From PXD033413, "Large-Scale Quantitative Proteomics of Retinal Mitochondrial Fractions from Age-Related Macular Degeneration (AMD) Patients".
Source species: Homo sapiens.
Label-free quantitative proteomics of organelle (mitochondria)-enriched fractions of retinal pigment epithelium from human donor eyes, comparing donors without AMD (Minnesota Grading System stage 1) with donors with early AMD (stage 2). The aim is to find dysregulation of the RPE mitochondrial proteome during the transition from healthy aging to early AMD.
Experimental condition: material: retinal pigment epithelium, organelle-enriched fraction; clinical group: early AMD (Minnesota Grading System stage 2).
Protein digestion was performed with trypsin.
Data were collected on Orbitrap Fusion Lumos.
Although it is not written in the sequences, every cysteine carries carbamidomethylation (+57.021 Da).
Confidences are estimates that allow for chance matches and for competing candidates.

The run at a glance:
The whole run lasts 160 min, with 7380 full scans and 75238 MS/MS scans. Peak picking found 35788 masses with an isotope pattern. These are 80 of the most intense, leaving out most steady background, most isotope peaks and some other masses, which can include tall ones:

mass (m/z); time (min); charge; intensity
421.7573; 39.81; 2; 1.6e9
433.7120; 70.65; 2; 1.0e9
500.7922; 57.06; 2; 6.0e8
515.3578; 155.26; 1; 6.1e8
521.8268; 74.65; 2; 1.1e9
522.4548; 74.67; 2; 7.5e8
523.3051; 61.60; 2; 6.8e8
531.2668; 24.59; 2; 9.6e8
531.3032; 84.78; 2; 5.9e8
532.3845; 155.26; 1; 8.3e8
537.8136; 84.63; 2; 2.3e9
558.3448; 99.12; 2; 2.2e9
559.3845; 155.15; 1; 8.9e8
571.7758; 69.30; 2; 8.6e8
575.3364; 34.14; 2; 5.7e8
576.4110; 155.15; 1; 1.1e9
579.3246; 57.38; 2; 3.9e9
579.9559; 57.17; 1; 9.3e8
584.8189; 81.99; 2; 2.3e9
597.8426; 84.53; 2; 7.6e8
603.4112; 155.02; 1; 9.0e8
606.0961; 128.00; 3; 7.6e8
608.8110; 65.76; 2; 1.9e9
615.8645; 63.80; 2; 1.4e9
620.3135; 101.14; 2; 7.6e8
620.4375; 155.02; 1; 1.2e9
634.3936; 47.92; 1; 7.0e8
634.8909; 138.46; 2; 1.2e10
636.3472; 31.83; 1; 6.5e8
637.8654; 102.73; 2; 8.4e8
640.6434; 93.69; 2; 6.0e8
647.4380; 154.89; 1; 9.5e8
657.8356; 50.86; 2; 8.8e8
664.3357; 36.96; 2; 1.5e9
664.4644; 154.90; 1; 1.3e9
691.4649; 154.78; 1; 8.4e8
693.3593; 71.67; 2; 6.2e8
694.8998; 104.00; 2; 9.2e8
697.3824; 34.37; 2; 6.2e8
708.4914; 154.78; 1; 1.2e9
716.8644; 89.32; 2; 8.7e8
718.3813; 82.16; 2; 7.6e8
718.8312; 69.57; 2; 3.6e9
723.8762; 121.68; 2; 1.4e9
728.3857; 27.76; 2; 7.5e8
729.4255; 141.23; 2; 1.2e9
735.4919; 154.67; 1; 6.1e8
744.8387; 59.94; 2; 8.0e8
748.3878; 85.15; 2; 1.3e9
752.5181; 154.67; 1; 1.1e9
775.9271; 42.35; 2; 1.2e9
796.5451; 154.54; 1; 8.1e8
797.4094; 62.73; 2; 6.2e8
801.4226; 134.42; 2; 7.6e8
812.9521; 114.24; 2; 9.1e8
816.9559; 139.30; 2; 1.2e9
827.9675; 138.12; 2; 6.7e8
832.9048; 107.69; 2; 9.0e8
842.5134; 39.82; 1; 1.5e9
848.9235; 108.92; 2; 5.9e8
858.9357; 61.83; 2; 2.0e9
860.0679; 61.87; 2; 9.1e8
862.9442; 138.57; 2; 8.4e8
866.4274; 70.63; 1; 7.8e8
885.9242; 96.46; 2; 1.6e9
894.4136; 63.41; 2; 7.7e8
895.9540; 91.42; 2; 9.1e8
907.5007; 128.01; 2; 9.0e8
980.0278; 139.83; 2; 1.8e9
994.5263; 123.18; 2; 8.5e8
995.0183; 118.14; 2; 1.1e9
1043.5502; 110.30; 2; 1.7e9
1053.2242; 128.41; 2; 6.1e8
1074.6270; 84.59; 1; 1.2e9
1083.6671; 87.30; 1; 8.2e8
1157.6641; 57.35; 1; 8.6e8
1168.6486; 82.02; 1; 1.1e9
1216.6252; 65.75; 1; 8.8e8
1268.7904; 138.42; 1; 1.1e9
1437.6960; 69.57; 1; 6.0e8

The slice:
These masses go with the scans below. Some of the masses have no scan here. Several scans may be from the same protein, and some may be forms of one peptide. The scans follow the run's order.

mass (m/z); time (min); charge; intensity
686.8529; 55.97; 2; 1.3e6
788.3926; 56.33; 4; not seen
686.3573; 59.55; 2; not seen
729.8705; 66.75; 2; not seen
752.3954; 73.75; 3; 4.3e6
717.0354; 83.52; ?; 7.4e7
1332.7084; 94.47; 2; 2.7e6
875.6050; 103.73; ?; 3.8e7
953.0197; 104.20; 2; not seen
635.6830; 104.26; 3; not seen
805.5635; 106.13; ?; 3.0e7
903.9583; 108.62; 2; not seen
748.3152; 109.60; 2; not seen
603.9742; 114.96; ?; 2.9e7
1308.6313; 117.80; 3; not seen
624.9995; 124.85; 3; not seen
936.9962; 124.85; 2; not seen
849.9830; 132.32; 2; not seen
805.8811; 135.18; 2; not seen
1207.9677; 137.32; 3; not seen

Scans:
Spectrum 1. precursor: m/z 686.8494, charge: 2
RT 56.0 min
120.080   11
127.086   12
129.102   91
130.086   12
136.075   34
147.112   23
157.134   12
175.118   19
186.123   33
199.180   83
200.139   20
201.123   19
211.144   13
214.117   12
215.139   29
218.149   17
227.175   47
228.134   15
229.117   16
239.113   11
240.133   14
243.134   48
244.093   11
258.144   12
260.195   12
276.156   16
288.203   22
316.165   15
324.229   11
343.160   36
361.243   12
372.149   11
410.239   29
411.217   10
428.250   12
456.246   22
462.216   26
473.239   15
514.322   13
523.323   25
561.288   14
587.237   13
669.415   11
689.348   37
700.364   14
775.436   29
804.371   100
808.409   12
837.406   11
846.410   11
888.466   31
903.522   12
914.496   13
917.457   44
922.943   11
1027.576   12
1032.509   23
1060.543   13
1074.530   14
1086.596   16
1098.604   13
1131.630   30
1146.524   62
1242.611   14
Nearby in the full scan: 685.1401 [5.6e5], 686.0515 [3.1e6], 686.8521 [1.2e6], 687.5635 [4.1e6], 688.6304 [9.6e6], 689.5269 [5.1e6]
Ions assigned:
147.112 → y1+ +K
218.149 → y2+ +A
462.216 → y4+ +ED
561.288 → y5+ +V
689.348 → y7+ +GA
804.371 → y8+ +N(+0.98)
917.457 → y9+ +L
1146.524 → y11+ +ND
227.175 → b2+ +LL
456.246 → b4+ +ND
129.102 → y1-H2O+
130.086 → y1-NH3+
200.139 → y2-H2O+
201.123 → y2-NH3+
199.180 → a2+
428.250 → a4+
228.134 → GAV internal
244.093 → N(+0.98)GA internal
343.160 → LND internal
Best hit: LLNDLN(+0.98)GAVEDAK
Posterior probability: 99%
Runners-up: none in contention

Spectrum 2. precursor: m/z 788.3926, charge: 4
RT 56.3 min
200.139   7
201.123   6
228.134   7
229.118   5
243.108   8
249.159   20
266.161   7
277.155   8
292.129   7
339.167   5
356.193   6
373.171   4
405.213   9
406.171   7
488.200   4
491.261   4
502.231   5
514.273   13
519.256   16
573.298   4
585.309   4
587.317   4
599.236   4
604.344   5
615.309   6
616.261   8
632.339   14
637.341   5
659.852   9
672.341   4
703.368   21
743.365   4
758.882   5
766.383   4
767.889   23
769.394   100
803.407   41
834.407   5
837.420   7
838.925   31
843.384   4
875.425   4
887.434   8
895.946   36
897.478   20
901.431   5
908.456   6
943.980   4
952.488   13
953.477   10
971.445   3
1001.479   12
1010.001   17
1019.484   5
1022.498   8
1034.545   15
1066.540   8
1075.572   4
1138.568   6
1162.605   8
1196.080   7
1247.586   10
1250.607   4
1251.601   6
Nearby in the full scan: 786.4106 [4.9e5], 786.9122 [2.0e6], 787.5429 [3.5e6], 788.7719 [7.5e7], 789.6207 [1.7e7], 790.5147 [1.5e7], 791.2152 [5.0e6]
Ions assigned:
514.273 → y5+
585.309 → y6+ +A
672.341 → y7+ +S
769.394 → y8+ +P
1034.545 → y10+ +HK
1162.605 → y11+ +Q
659.852 → y13++ +GV
703.368 → y14++ +S
767.889 → y15++ +E
803.407 → y16++ +A
838.925 → y17++ +A
895.946 → y18++ +N
952.488 → y19++ +L
1010.001 → y20++ +D
1066.540 → y21++ +L
1138.568 → y23++ +GS
1196.080 → y24++ +D
277.155 → b2+ +IY
405.213 → b3+ +Q
519.256 → b4+ +N
632.339 → b5+ +I
875.425 → b7+ +QD
1019.484 → b9+ +GS
1247.586 → b11+ +LD
573.298 → y11-NH3++
758.882 → y15-H2O++
887.434 → y18-NH3++
943.980 → y19-NH3++
1251.601 → y25-NH3++
502.231 → b4-NH3+
615.309 → b5-NH3+
743.365 → b6-NH3+
249.159 → a2+
491.261 → a4+
604.344 → a5+
200.139 → NI-CO internal
201.123 → SL internal
228.134 → NI internal
229.118 → LD internal
243.108 → QN internal
266.161 → HK internal
292.129 → YQ internal
356.193 → QNI internal
373.171 → DGSL internal
406.171 → YQN internal
Best hit: IYQNIQDGSLDLNAAESGVQHKPSAPQGGR
Posterior probability: 99%
Runners-up: none in contention

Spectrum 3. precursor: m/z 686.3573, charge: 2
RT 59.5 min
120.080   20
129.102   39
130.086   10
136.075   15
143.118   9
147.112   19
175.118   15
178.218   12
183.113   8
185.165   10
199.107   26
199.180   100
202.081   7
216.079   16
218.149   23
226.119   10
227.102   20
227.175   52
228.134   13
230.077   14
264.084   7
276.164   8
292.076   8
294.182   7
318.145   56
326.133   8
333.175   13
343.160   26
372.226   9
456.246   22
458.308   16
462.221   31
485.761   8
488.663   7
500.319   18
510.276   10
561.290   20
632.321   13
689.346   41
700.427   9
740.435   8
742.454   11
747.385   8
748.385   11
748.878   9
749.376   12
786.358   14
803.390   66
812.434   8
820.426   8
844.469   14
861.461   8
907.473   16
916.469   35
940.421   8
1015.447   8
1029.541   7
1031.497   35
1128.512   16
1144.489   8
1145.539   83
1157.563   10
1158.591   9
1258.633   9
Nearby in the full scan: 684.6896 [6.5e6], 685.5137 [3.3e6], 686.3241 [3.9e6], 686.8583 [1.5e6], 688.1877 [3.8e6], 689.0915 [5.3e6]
Compared with scan 1, this peptide measures about 0.98 Da lighter. The peaks in common include that scan's b2+, b4+, y1+, y2+, y4+, y5+ and y7+. Moved by the same mass: scan 1's y8+ to 803.390, y9+ to 916.469, y11+ to 1145.539.
Ions assigned:
147.112 → y1+ +K
218.149 → y2+ +A
333.175 → y3+ +D
462.221 → y4+ +E
561.290 → y5+ +V
632.321 → y6+ +A
689.346 → y7+ +G
803.390 → y8+ +N
916.469 → y9+ +L
1031.497 → y10+ +D
1145.539 → y11+ +N
1258.633 → y12+ +L
227.175 → b2+ +LL
456.246 → b4+ +ND
129.102 → y1-H2O+
130.086 → y1-NH3+
786.358 → y8-NH3+
1128.512 → y11-NH3+
199.180 → a2+
202.081 → ND-CO internal
228.134 → LN internal
230.077 → ND internal
343.160 → LND internal
Best hit: LLNDLNGAVEDAK
Posterior probability: 99%
Runners-up: none in contention

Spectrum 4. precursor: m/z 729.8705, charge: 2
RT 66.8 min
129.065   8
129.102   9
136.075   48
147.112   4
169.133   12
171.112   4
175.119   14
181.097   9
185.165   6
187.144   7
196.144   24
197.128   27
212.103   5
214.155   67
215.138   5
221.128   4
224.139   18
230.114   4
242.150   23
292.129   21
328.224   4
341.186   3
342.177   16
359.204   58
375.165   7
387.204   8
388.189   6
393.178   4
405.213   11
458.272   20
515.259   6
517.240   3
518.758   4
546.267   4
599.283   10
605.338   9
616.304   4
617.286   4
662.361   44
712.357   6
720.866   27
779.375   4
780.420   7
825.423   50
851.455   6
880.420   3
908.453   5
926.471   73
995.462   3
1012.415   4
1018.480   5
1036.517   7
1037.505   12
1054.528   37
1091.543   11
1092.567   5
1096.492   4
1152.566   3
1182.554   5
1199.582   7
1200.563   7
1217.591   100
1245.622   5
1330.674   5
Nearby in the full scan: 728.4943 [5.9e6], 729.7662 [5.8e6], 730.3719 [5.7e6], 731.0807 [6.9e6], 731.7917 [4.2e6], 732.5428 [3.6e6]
Ions assigned:
175.119 → y1+ +R
359.204 → y3+ +PS
458.272 → y4+ +V
605.338 → y5+ +F
662.361 → y6+ +G
825.423 → y7+ +Y
926.471 → y8+ +T
1054.528 → y9+ +Q
1217.591 → y10+ +Y
1330.674 → y11+ +I
242.150 → b2+ +QI
405.213 → b3+ +Y
342.177 → y3-NH3+
908.453 → y8-H2O+
1036.517 → y9-H2O+
1037.505 → y9-NH3+
518.758 → y9-H2O++
1199.582 → y10-H2O+
1200.563 → y10-NH3+
224.139 → b2-H2O+
387.204 → b3-H2O+
388.189 → b3-NH3+
515.259 → b4-H2O+
616.304 → b5-H2O+
617.286 → b5-NH3+
779.375 → b6-H2O+
214.155 → a2+
720.866 → precursor-H2O++
169.133 → VP-CO internal
197.128 → VP internal
212.103 → QT-H2O internal
230.114 → QT internal
292.129 → YQ internal
375.165 → YQT-H2O internal
393.178 → YQT internal
136.075 → imm. Y
Best hit: QIYQTYGFVPSR
Posterior probability: 99%
Runners-up: none in contention

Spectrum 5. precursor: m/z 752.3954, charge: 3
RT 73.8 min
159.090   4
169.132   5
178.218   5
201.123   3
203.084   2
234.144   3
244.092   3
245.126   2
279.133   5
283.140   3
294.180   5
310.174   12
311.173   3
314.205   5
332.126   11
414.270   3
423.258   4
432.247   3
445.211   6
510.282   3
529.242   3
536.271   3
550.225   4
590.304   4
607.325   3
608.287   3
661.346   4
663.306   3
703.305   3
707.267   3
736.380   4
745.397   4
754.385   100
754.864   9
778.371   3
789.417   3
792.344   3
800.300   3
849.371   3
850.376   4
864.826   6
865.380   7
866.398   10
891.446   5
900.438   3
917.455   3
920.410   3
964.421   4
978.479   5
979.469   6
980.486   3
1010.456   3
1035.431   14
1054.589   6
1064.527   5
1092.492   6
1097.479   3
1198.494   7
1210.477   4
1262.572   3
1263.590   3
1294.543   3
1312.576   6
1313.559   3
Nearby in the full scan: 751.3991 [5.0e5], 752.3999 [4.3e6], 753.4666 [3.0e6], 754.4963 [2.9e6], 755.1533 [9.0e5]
Ions assigned: nothing assigned
Best hit: none found

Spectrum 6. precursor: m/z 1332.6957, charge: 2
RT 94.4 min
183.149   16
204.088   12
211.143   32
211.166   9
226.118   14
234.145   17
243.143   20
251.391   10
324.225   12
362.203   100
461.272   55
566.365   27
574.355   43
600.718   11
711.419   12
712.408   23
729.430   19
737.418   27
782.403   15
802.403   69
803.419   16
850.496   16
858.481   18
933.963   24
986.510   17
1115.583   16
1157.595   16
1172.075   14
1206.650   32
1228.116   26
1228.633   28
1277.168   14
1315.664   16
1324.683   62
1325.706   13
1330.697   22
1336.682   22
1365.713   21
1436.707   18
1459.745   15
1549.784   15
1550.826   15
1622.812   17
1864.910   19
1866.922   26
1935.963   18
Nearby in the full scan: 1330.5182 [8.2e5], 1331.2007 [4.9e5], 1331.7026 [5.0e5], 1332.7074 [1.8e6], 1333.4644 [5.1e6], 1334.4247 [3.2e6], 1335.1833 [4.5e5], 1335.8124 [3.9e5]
Ions assigned:
234.145 → y2+ +SK
362.203 → y4+ +GA
461.272 → y5+ +V
574.355 → y6+ +L
737.418 → y7+ +Y
850.496 → y8+ +L
1206.650 → y11+ +NQN
1935.963 → y17+
211.143 → b2+ +PL
324.225 → b3+ +L
566.365 → b5+ +NK
729.430 → b6+ +Y
858.481 → b7+ +E
1115.583 → b9+ +QE
711.419 → b6-H2O+
712.408 → b6-NH3+
183.149 → a2+
243.143 → NK internal
Best hit: PLLNKYEQETLENQNLYLVGASK
Posterior probability: 99%
Runners-up: none in contention

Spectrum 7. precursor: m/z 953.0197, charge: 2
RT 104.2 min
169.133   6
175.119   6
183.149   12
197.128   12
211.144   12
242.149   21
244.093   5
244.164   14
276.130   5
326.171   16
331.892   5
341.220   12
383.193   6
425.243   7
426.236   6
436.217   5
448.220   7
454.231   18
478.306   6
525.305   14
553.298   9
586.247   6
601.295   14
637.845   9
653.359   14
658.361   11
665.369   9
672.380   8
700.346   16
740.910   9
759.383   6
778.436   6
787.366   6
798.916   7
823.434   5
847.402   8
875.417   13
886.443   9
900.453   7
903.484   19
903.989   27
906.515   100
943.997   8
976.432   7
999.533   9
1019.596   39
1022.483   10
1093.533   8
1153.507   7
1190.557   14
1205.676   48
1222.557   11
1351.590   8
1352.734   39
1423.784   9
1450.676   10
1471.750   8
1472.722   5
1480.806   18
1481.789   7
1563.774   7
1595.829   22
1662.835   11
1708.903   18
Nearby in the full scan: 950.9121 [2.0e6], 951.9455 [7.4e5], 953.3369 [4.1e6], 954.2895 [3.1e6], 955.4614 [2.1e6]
Ions assigned:
244.164 → y2+ +PK
653.359 → y7+
906.515 → y9+ +PR
1019.596 → y10+ +I
1205.676 → y11+ +W
1352.734 → y12+ +F
1423.784 → y13+ +A
1480.806 → y14+ +G
740.910 → y14++
1595.829 → y15+ +D
1708.903 → y16+ +L
903.484 → y17++ +P
197.128 → b2+ +VP
425.243 → b4+ +LD
553.298 → b6+ +GA
886.443 → b8+ +FW
999.533 → b9+ +I
169.133 → a2+
525.305 → a6+
183.149 → PL-CO internal
211.144 → PL internal
244.093 → DGA internal
326.171 → PLD internal
383.193 → PLDG internal
454.231 → PLDGA internal
601.295 → PLDGAF internal
903.989 → y17++ M+1
Best hit: VPLDGAFWIPRPPAGSPK
Posterior probability: 99%
Runners-up: none in contention

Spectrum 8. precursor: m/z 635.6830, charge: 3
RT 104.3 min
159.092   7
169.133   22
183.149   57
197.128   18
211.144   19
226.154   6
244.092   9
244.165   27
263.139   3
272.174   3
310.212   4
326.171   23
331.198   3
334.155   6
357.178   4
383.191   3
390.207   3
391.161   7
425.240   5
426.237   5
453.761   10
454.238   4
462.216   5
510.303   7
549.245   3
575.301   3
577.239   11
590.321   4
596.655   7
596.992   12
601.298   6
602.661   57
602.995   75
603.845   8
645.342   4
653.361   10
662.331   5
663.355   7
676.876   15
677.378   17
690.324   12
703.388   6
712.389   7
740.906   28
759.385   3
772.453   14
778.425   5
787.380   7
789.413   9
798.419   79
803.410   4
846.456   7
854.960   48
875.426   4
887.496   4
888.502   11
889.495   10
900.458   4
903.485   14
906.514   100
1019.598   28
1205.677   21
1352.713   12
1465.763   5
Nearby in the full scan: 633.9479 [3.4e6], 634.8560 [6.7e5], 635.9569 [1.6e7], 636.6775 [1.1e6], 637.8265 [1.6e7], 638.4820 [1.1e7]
Same neutral mass as scan 7, in a different charge state and at about the same time. The peaks in common include that scan's b4+, y2+, y7+, y9+, y10+, y11+, y14++ and y17++.
Ions assigned:
244.165 → y2+ +PK
331.198 → y3+ +S
653.361 → y7+
906.514 → y9+ +PR
453.761 → y9++
1019.598 → y10+ +I
510.303 → y10++
1205.677 → y11+ +W
676.876 → y12++ +F
712.389 → y13++ +A
740.906 → y14++ +G
798.419 → y15++ +D
854.960 → y16++ +L
903.485 → y17++ +P
602.661 → y17+++
197.128 → b2+ +VP
310.212 → b3+ +L
425.240 → b4+ +D
226.154 → y2-H2O+
888.502 → y9-H2O+
889.495 → y9-NH3+
703.388 → y13-H2O++
789.413 → y15-H2O++
846.456 → y16-NH3++
169.133 → a2+
183.149 → PL-CO internal
211.144 → PL internal
244.092 → DGA internal
326.171 → PLD internal
334.155 → FW internal
357.178 → LDGA internal
383.191 → PLDG internal
391.161 → DGAF internal
462.216 → GAFW internal
601.298 → PLDGAF internal
159.092 → imm. W
602.995 → y17+++ M+1
677.378 → y12++ M+1
Best hit: VPLDGAFWIPRPPAGSPK
Posterior probability: 99%
Runners-up: none in contention

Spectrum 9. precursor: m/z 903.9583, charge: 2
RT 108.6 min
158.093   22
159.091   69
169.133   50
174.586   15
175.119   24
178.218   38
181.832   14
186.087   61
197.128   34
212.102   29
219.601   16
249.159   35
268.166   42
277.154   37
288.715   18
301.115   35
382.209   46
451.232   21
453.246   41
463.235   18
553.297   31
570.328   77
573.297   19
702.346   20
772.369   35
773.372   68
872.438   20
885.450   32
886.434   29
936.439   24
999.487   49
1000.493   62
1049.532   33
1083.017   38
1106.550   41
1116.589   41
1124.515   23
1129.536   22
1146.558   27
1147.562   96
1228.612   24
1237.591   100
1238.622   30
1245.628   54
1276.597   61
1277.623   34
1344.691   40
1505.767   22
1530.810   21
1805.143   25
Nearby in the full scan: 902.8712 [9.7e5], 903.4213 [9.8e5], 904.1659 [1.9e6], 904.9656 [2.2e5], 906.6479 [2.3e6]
Ions assigned:
570.328 → y6+
573.297 → b5+
702.346 → b6+ +E
773.372 → b7+ +A
936.439 → b8+ +Y
1049.532 → b9+ +L
1106.550 → b10+ +G
1237.591 → b11+ +M
553.297 → y6-NH3+
268.166 → PVA internal
382.209 → PVAN internal
453.246 → PVANA internal
Best hit: LKEMAEAYLGMPVANAV
Posterior probability: 90%
Runners-up: none in contention

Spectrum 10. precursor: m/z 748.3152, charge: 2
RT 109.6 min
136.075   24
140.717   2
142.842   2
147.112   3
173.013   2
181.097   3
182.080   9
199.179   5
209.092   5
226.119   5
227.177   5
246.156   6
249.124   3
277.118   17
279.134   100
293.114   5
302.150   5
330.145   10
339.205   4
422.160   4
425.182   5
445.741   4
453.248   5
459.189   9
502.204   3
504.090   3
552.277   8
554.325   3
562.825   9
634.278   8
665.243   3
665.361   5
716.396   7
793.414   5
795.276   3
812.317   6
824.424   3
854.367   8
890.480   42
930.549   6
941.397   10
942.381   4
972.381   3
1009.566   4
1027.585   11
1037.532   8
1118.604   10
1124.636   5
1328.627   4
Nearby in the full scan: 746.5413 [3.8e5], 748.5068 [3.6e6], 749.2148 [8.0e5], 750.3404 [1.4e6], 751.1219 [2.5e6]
Ions assigned:
182.080 → y1+ +Y
279.134 → y2+ +P
293.114 → b2+ +YE
422.160 → b3+ +E
665.243 → b5+ +EN
812.317 → b6+ +F
795.276 → b6-NH3+
425.182 → NFY internal
136.075 → imm. Y
Best hit: YEEENFYLEPY
Posterior probability: 99%
Runners-up: none in contention

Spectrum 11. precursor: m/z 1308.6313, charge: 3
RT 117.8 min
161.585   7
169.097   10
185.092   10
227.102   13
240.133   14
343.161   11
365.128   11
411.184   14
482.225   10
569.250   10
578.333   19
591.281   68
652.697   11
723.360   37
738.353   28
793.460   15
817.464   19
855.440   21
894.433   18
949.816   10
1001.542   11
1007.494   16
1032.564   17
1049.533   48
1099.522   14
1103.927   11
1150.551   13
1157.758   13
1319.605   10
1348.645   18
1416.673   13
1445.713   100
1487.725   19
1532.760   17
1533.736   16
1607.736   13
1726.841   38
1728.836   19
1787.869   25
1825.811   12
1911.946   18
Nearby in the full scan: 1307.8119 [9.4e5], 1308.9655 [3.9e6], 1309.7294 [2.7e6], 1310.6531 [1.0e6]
Ions assigned:
591.281 → y5+
738.353 → y6+ +F
1049.533 → y9+ +PTL
1348.645 → y12+ +PMA
1445.713 → y13+ +P
723.360 → y13++
1532.760 → y14+ +S
1787.869 → y17+ +PSA
894.433 → y17++
1007.494 → y19++ +PE
1099.522 → y21++ +P(+15.99)A
365.128 → b3+ +GCF
1416.673 → b13+
1487.725 → b14+ +A
1726.841 → b17+ +PAA
169.097 → PA internal
185.092 → AP(+15.99) internal
227.102 → PE internal
240.133 → APA internal
343.161 → PSAS internal
482.225 → PEPSA internal
578.333 → PPALQA internal
Best hit: GCFACVSKPPALQAPAAP(+15.99)APEPSASPPMAPTLFPMESK
Posterior probability: 80%
Runners-up: GCFACVSKPPALQAPAAPAP(+15.99)EPSASPPMAPTLFPMESK (prob. 10%)
These differ only in where the modification sits.

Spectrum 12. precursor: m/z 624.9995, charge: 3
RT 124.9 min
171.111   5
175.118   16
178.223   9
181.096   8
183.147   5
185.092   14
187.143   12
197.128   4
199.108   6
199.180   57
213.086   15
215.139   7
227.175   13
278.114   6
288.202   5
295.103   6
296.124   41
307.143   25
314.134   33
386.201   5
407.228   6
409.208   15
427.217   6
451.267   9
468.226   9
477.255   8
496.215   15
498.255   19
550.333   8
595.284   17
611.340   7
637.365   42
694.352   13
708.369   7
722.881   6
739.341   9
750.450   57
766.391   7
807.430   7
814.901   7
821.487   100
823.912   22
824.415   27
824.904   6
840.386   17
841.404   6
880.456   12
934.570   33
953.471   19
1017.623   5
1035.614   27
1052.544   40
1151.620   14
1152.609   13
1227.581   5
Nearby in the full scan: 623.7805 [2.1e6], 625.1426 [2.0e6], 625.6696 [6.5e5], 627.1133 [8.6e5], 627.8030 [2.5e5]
Ions assigned:
307.143 → y2+ +CK
477.255 → y4+ +GL
739.341 → y6+ +DF
840.386 → y7+ +T
953.471 → y8+ +L
1052.544 → y9+ +V
1151.620 → y10+ +V
722.881 → y13++ +VGH
766.391 → y14++ +S
823.912 → y15++ +D
880.456 → y16++ +L
227.175 → b2+ +LL
814.901 → y15-H2O++
199.180 → a2+
824.415 → y15++ M+1
Best hit: LLDSVGHVVLTDFGLCK
Posterior probability: 99%
Runners-up: none in contention

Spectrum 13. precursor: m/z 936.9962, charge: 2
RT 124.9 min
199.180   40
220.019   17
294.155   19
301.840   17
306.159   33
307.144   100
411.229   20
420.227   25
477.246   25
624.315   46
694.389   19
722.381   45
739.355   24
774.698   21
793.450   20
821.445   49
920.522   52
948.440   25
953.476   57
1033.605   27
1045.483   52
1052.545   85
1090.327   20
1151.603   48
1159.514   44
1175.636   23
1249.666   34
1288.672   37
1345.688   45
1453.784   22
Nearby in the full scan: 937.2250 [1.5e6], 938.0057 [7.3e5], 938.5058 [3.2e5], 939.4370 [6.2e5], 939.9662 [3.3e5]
Same neutral mass as scan 12, in a different charge state and at about the same time. Recurring here: scan 12's y2+, y4+, y6+, y8+, y9+ and y10+.
Ions assigned:
307.144 → y2+ +CK
420.227 → y3+ +L
477.246 → y4+ +G
624.315 → y5+ +F
739.355 → y6+ +D
953.476 → y8+ +LT
1052.545 → y9+ +V
1151.603 → y10+ +V
1288.672 → y11+ +H
1345.688 → y12+ +G
722.381 → b7+
821.445 → b8+ +V
411.229 → b8++
920.522 → b9+ +V
1033.605 → b10+ +L
1249.666 → b12+ +TD
1453.784 → b14+ +FG
199.180 → a2+
694.389 → a7+
294.155 → VGH internal
Best hit: LLDSVGHVVLTDFGLCK
Posterior probability: 99%
Runners-up: none in contention

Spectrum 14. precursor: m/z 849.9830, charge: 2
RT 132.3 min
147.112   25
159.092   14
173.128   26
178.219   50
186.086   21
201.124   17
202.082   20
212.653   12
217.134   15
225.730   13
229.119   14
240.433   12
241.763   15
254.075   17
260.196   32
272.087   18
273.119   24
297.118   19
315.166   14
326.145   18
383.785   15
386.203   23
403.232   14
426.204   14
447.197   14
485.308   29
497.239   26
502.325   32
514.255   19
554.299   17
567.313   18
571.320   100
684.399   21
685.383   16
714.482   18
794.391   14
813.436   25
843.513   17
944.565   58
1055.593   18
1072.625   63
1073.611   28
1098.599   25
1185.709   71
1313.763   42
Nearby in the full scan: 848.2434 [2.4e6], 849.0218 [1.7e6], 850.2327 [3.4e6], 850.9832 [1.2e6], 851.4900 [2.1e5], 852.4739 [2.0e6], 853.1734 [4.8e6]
Ions assigned:
147.112 → y1+ +K
260.196 → y2+ +L
502.325 → y4+ +EI
714.482 → y6+ +LV
843.513 → y7+ +E
944.565 → y8+ +T
1072.625 → y9+ +Q
1185.709 → y10+ +L
1313.763 → y11+ +Q
201.124 → b2+ +IS
315.166 → b3+ +N
386.203 → b4+ +A
514.255 → b5+ +Q
1055.593 → y9-NH3+
684.399 → y12-NH3++
497.239 → b5-NH3+
173.128 → a2+
186.086 → NA internal
202.082 → SN internal
229.119 → VE internal
273.119 → SNA internal
Best hit: ISNAQLQTELVEILK
Posterior probability: 99%
Runners-up: none in contention

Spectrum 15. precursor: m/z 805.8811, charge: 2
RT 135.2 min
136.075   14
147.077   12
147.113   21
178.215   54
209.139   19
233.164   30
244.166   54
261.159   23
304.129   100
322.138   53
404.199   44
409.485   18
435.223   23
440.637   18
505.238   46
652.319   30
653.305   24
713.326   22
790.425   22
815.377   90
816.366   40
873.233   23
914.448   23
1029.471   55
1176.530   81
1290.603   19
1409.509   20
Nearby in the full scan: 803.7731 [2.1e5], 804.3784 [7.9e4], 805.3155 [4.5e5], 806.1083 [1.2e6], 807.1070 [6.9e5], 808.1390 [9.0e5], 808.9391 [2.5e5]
Ions assigned:
147.113 → y1+ +K
244.166 → y2+ +P
404.199 → y3+ +C
505.238 → y4+ +T
652.319 → y5+ +F
815.377 → y6+ +Y
914.448 → y7+ +V
1029.471 → y8+ +D
1176.530 → y9+ +F
322.138 → b3+ +SSF
435.223 → b4+ +L
304.129 → b3-H2O+
147.077 → a2+
233.164 → FL-CO internal
261.159 → FL internal
136.075 → imm. Y
Best hit: SSFLFDVYFTCPK
Posterior probability: 99%
Runners-up: none in contention

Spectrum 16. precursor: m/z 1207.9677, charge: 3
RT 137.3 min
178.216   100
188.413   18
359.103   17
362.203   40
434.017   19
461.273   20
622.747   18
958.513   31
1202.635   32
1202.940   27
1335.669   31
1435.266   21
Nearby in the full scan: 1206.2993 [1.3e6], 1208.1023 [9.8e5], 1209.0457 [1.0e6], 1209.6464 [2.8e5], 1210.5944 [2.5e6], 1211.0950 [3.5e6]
Ions assigned:
362.203 → y4+
461.273 → y5+ +V
1335.669 → y12+
958.513 → b9+
Best hit: DGGAQLLFRPLLNKYEQETLENQNLYLVGASK
Posterior probability: 60%
Runners-up: none in contention

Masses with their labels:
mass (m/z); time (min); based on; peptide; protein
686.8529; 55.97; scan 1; LLNDLN(+0.98)GAVEDAK; IFITM10
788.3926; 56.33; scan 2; IYQNIQDGSLDLNAAESGVQHKPSAPQGGR; RAB14
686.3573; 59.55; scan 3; LLNDLNGAVEDAK; IFITM10
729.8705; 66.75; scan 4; QIYQTYGFVPSR; HSPA13
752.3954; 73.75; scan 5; not assigned; -
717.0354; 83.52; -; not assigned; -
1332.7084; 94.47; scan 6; PLLNKYEQETLENQNLYLVGASK; ANO10
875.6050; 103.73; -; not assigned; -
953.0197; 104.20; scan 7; VPLDGAFWIPRPPAGSPK; IFITM10
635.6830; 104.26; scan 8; VPLDGAFWIPRPPAGSPK; IFITM10
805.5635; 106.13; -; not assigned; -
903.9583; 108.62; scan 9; LKEMAEAYLGMPVANAV; HSPA13
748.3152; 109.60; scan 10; YEEENFYLEPY; UQCRB
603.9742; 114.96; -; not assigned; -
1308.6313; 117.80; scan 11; GCFACVSKPPALQAPAAP(+15.99)APEPSASPPMAPTLFPMESK (site uncertain); IFITM10
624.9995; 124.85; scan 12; LLDSVGHVVLTDFGLCK; SGK3
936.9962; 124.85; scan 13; LLDSVGHVVLTDFGLCK; SGK3
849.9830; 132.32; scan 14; ISNAQLQTELVEILK; CUL5
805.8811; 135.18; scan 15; SSFLFDVYFTCPK; PEX2
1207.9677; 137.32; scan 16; DGGAQLLFRPLLNKYEQETLENQNLYLVGASK (uncertain); ANO10, if the peptide is right

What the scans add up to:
- Scans 1, 3, 7, 8 and 11: 3 peptides of Interferon-induced transmembrane protein 10 (IFITM10, A6NMD0). These scans cover residues 54-109 and 185-197 of its 228 residues.
- Scans 4 and 9: 2 peptides of Heat shock 70 kDa protein 13 (HSPA13, P48723). These scans cover residues 155-171 and 270-281 of its 471 residues.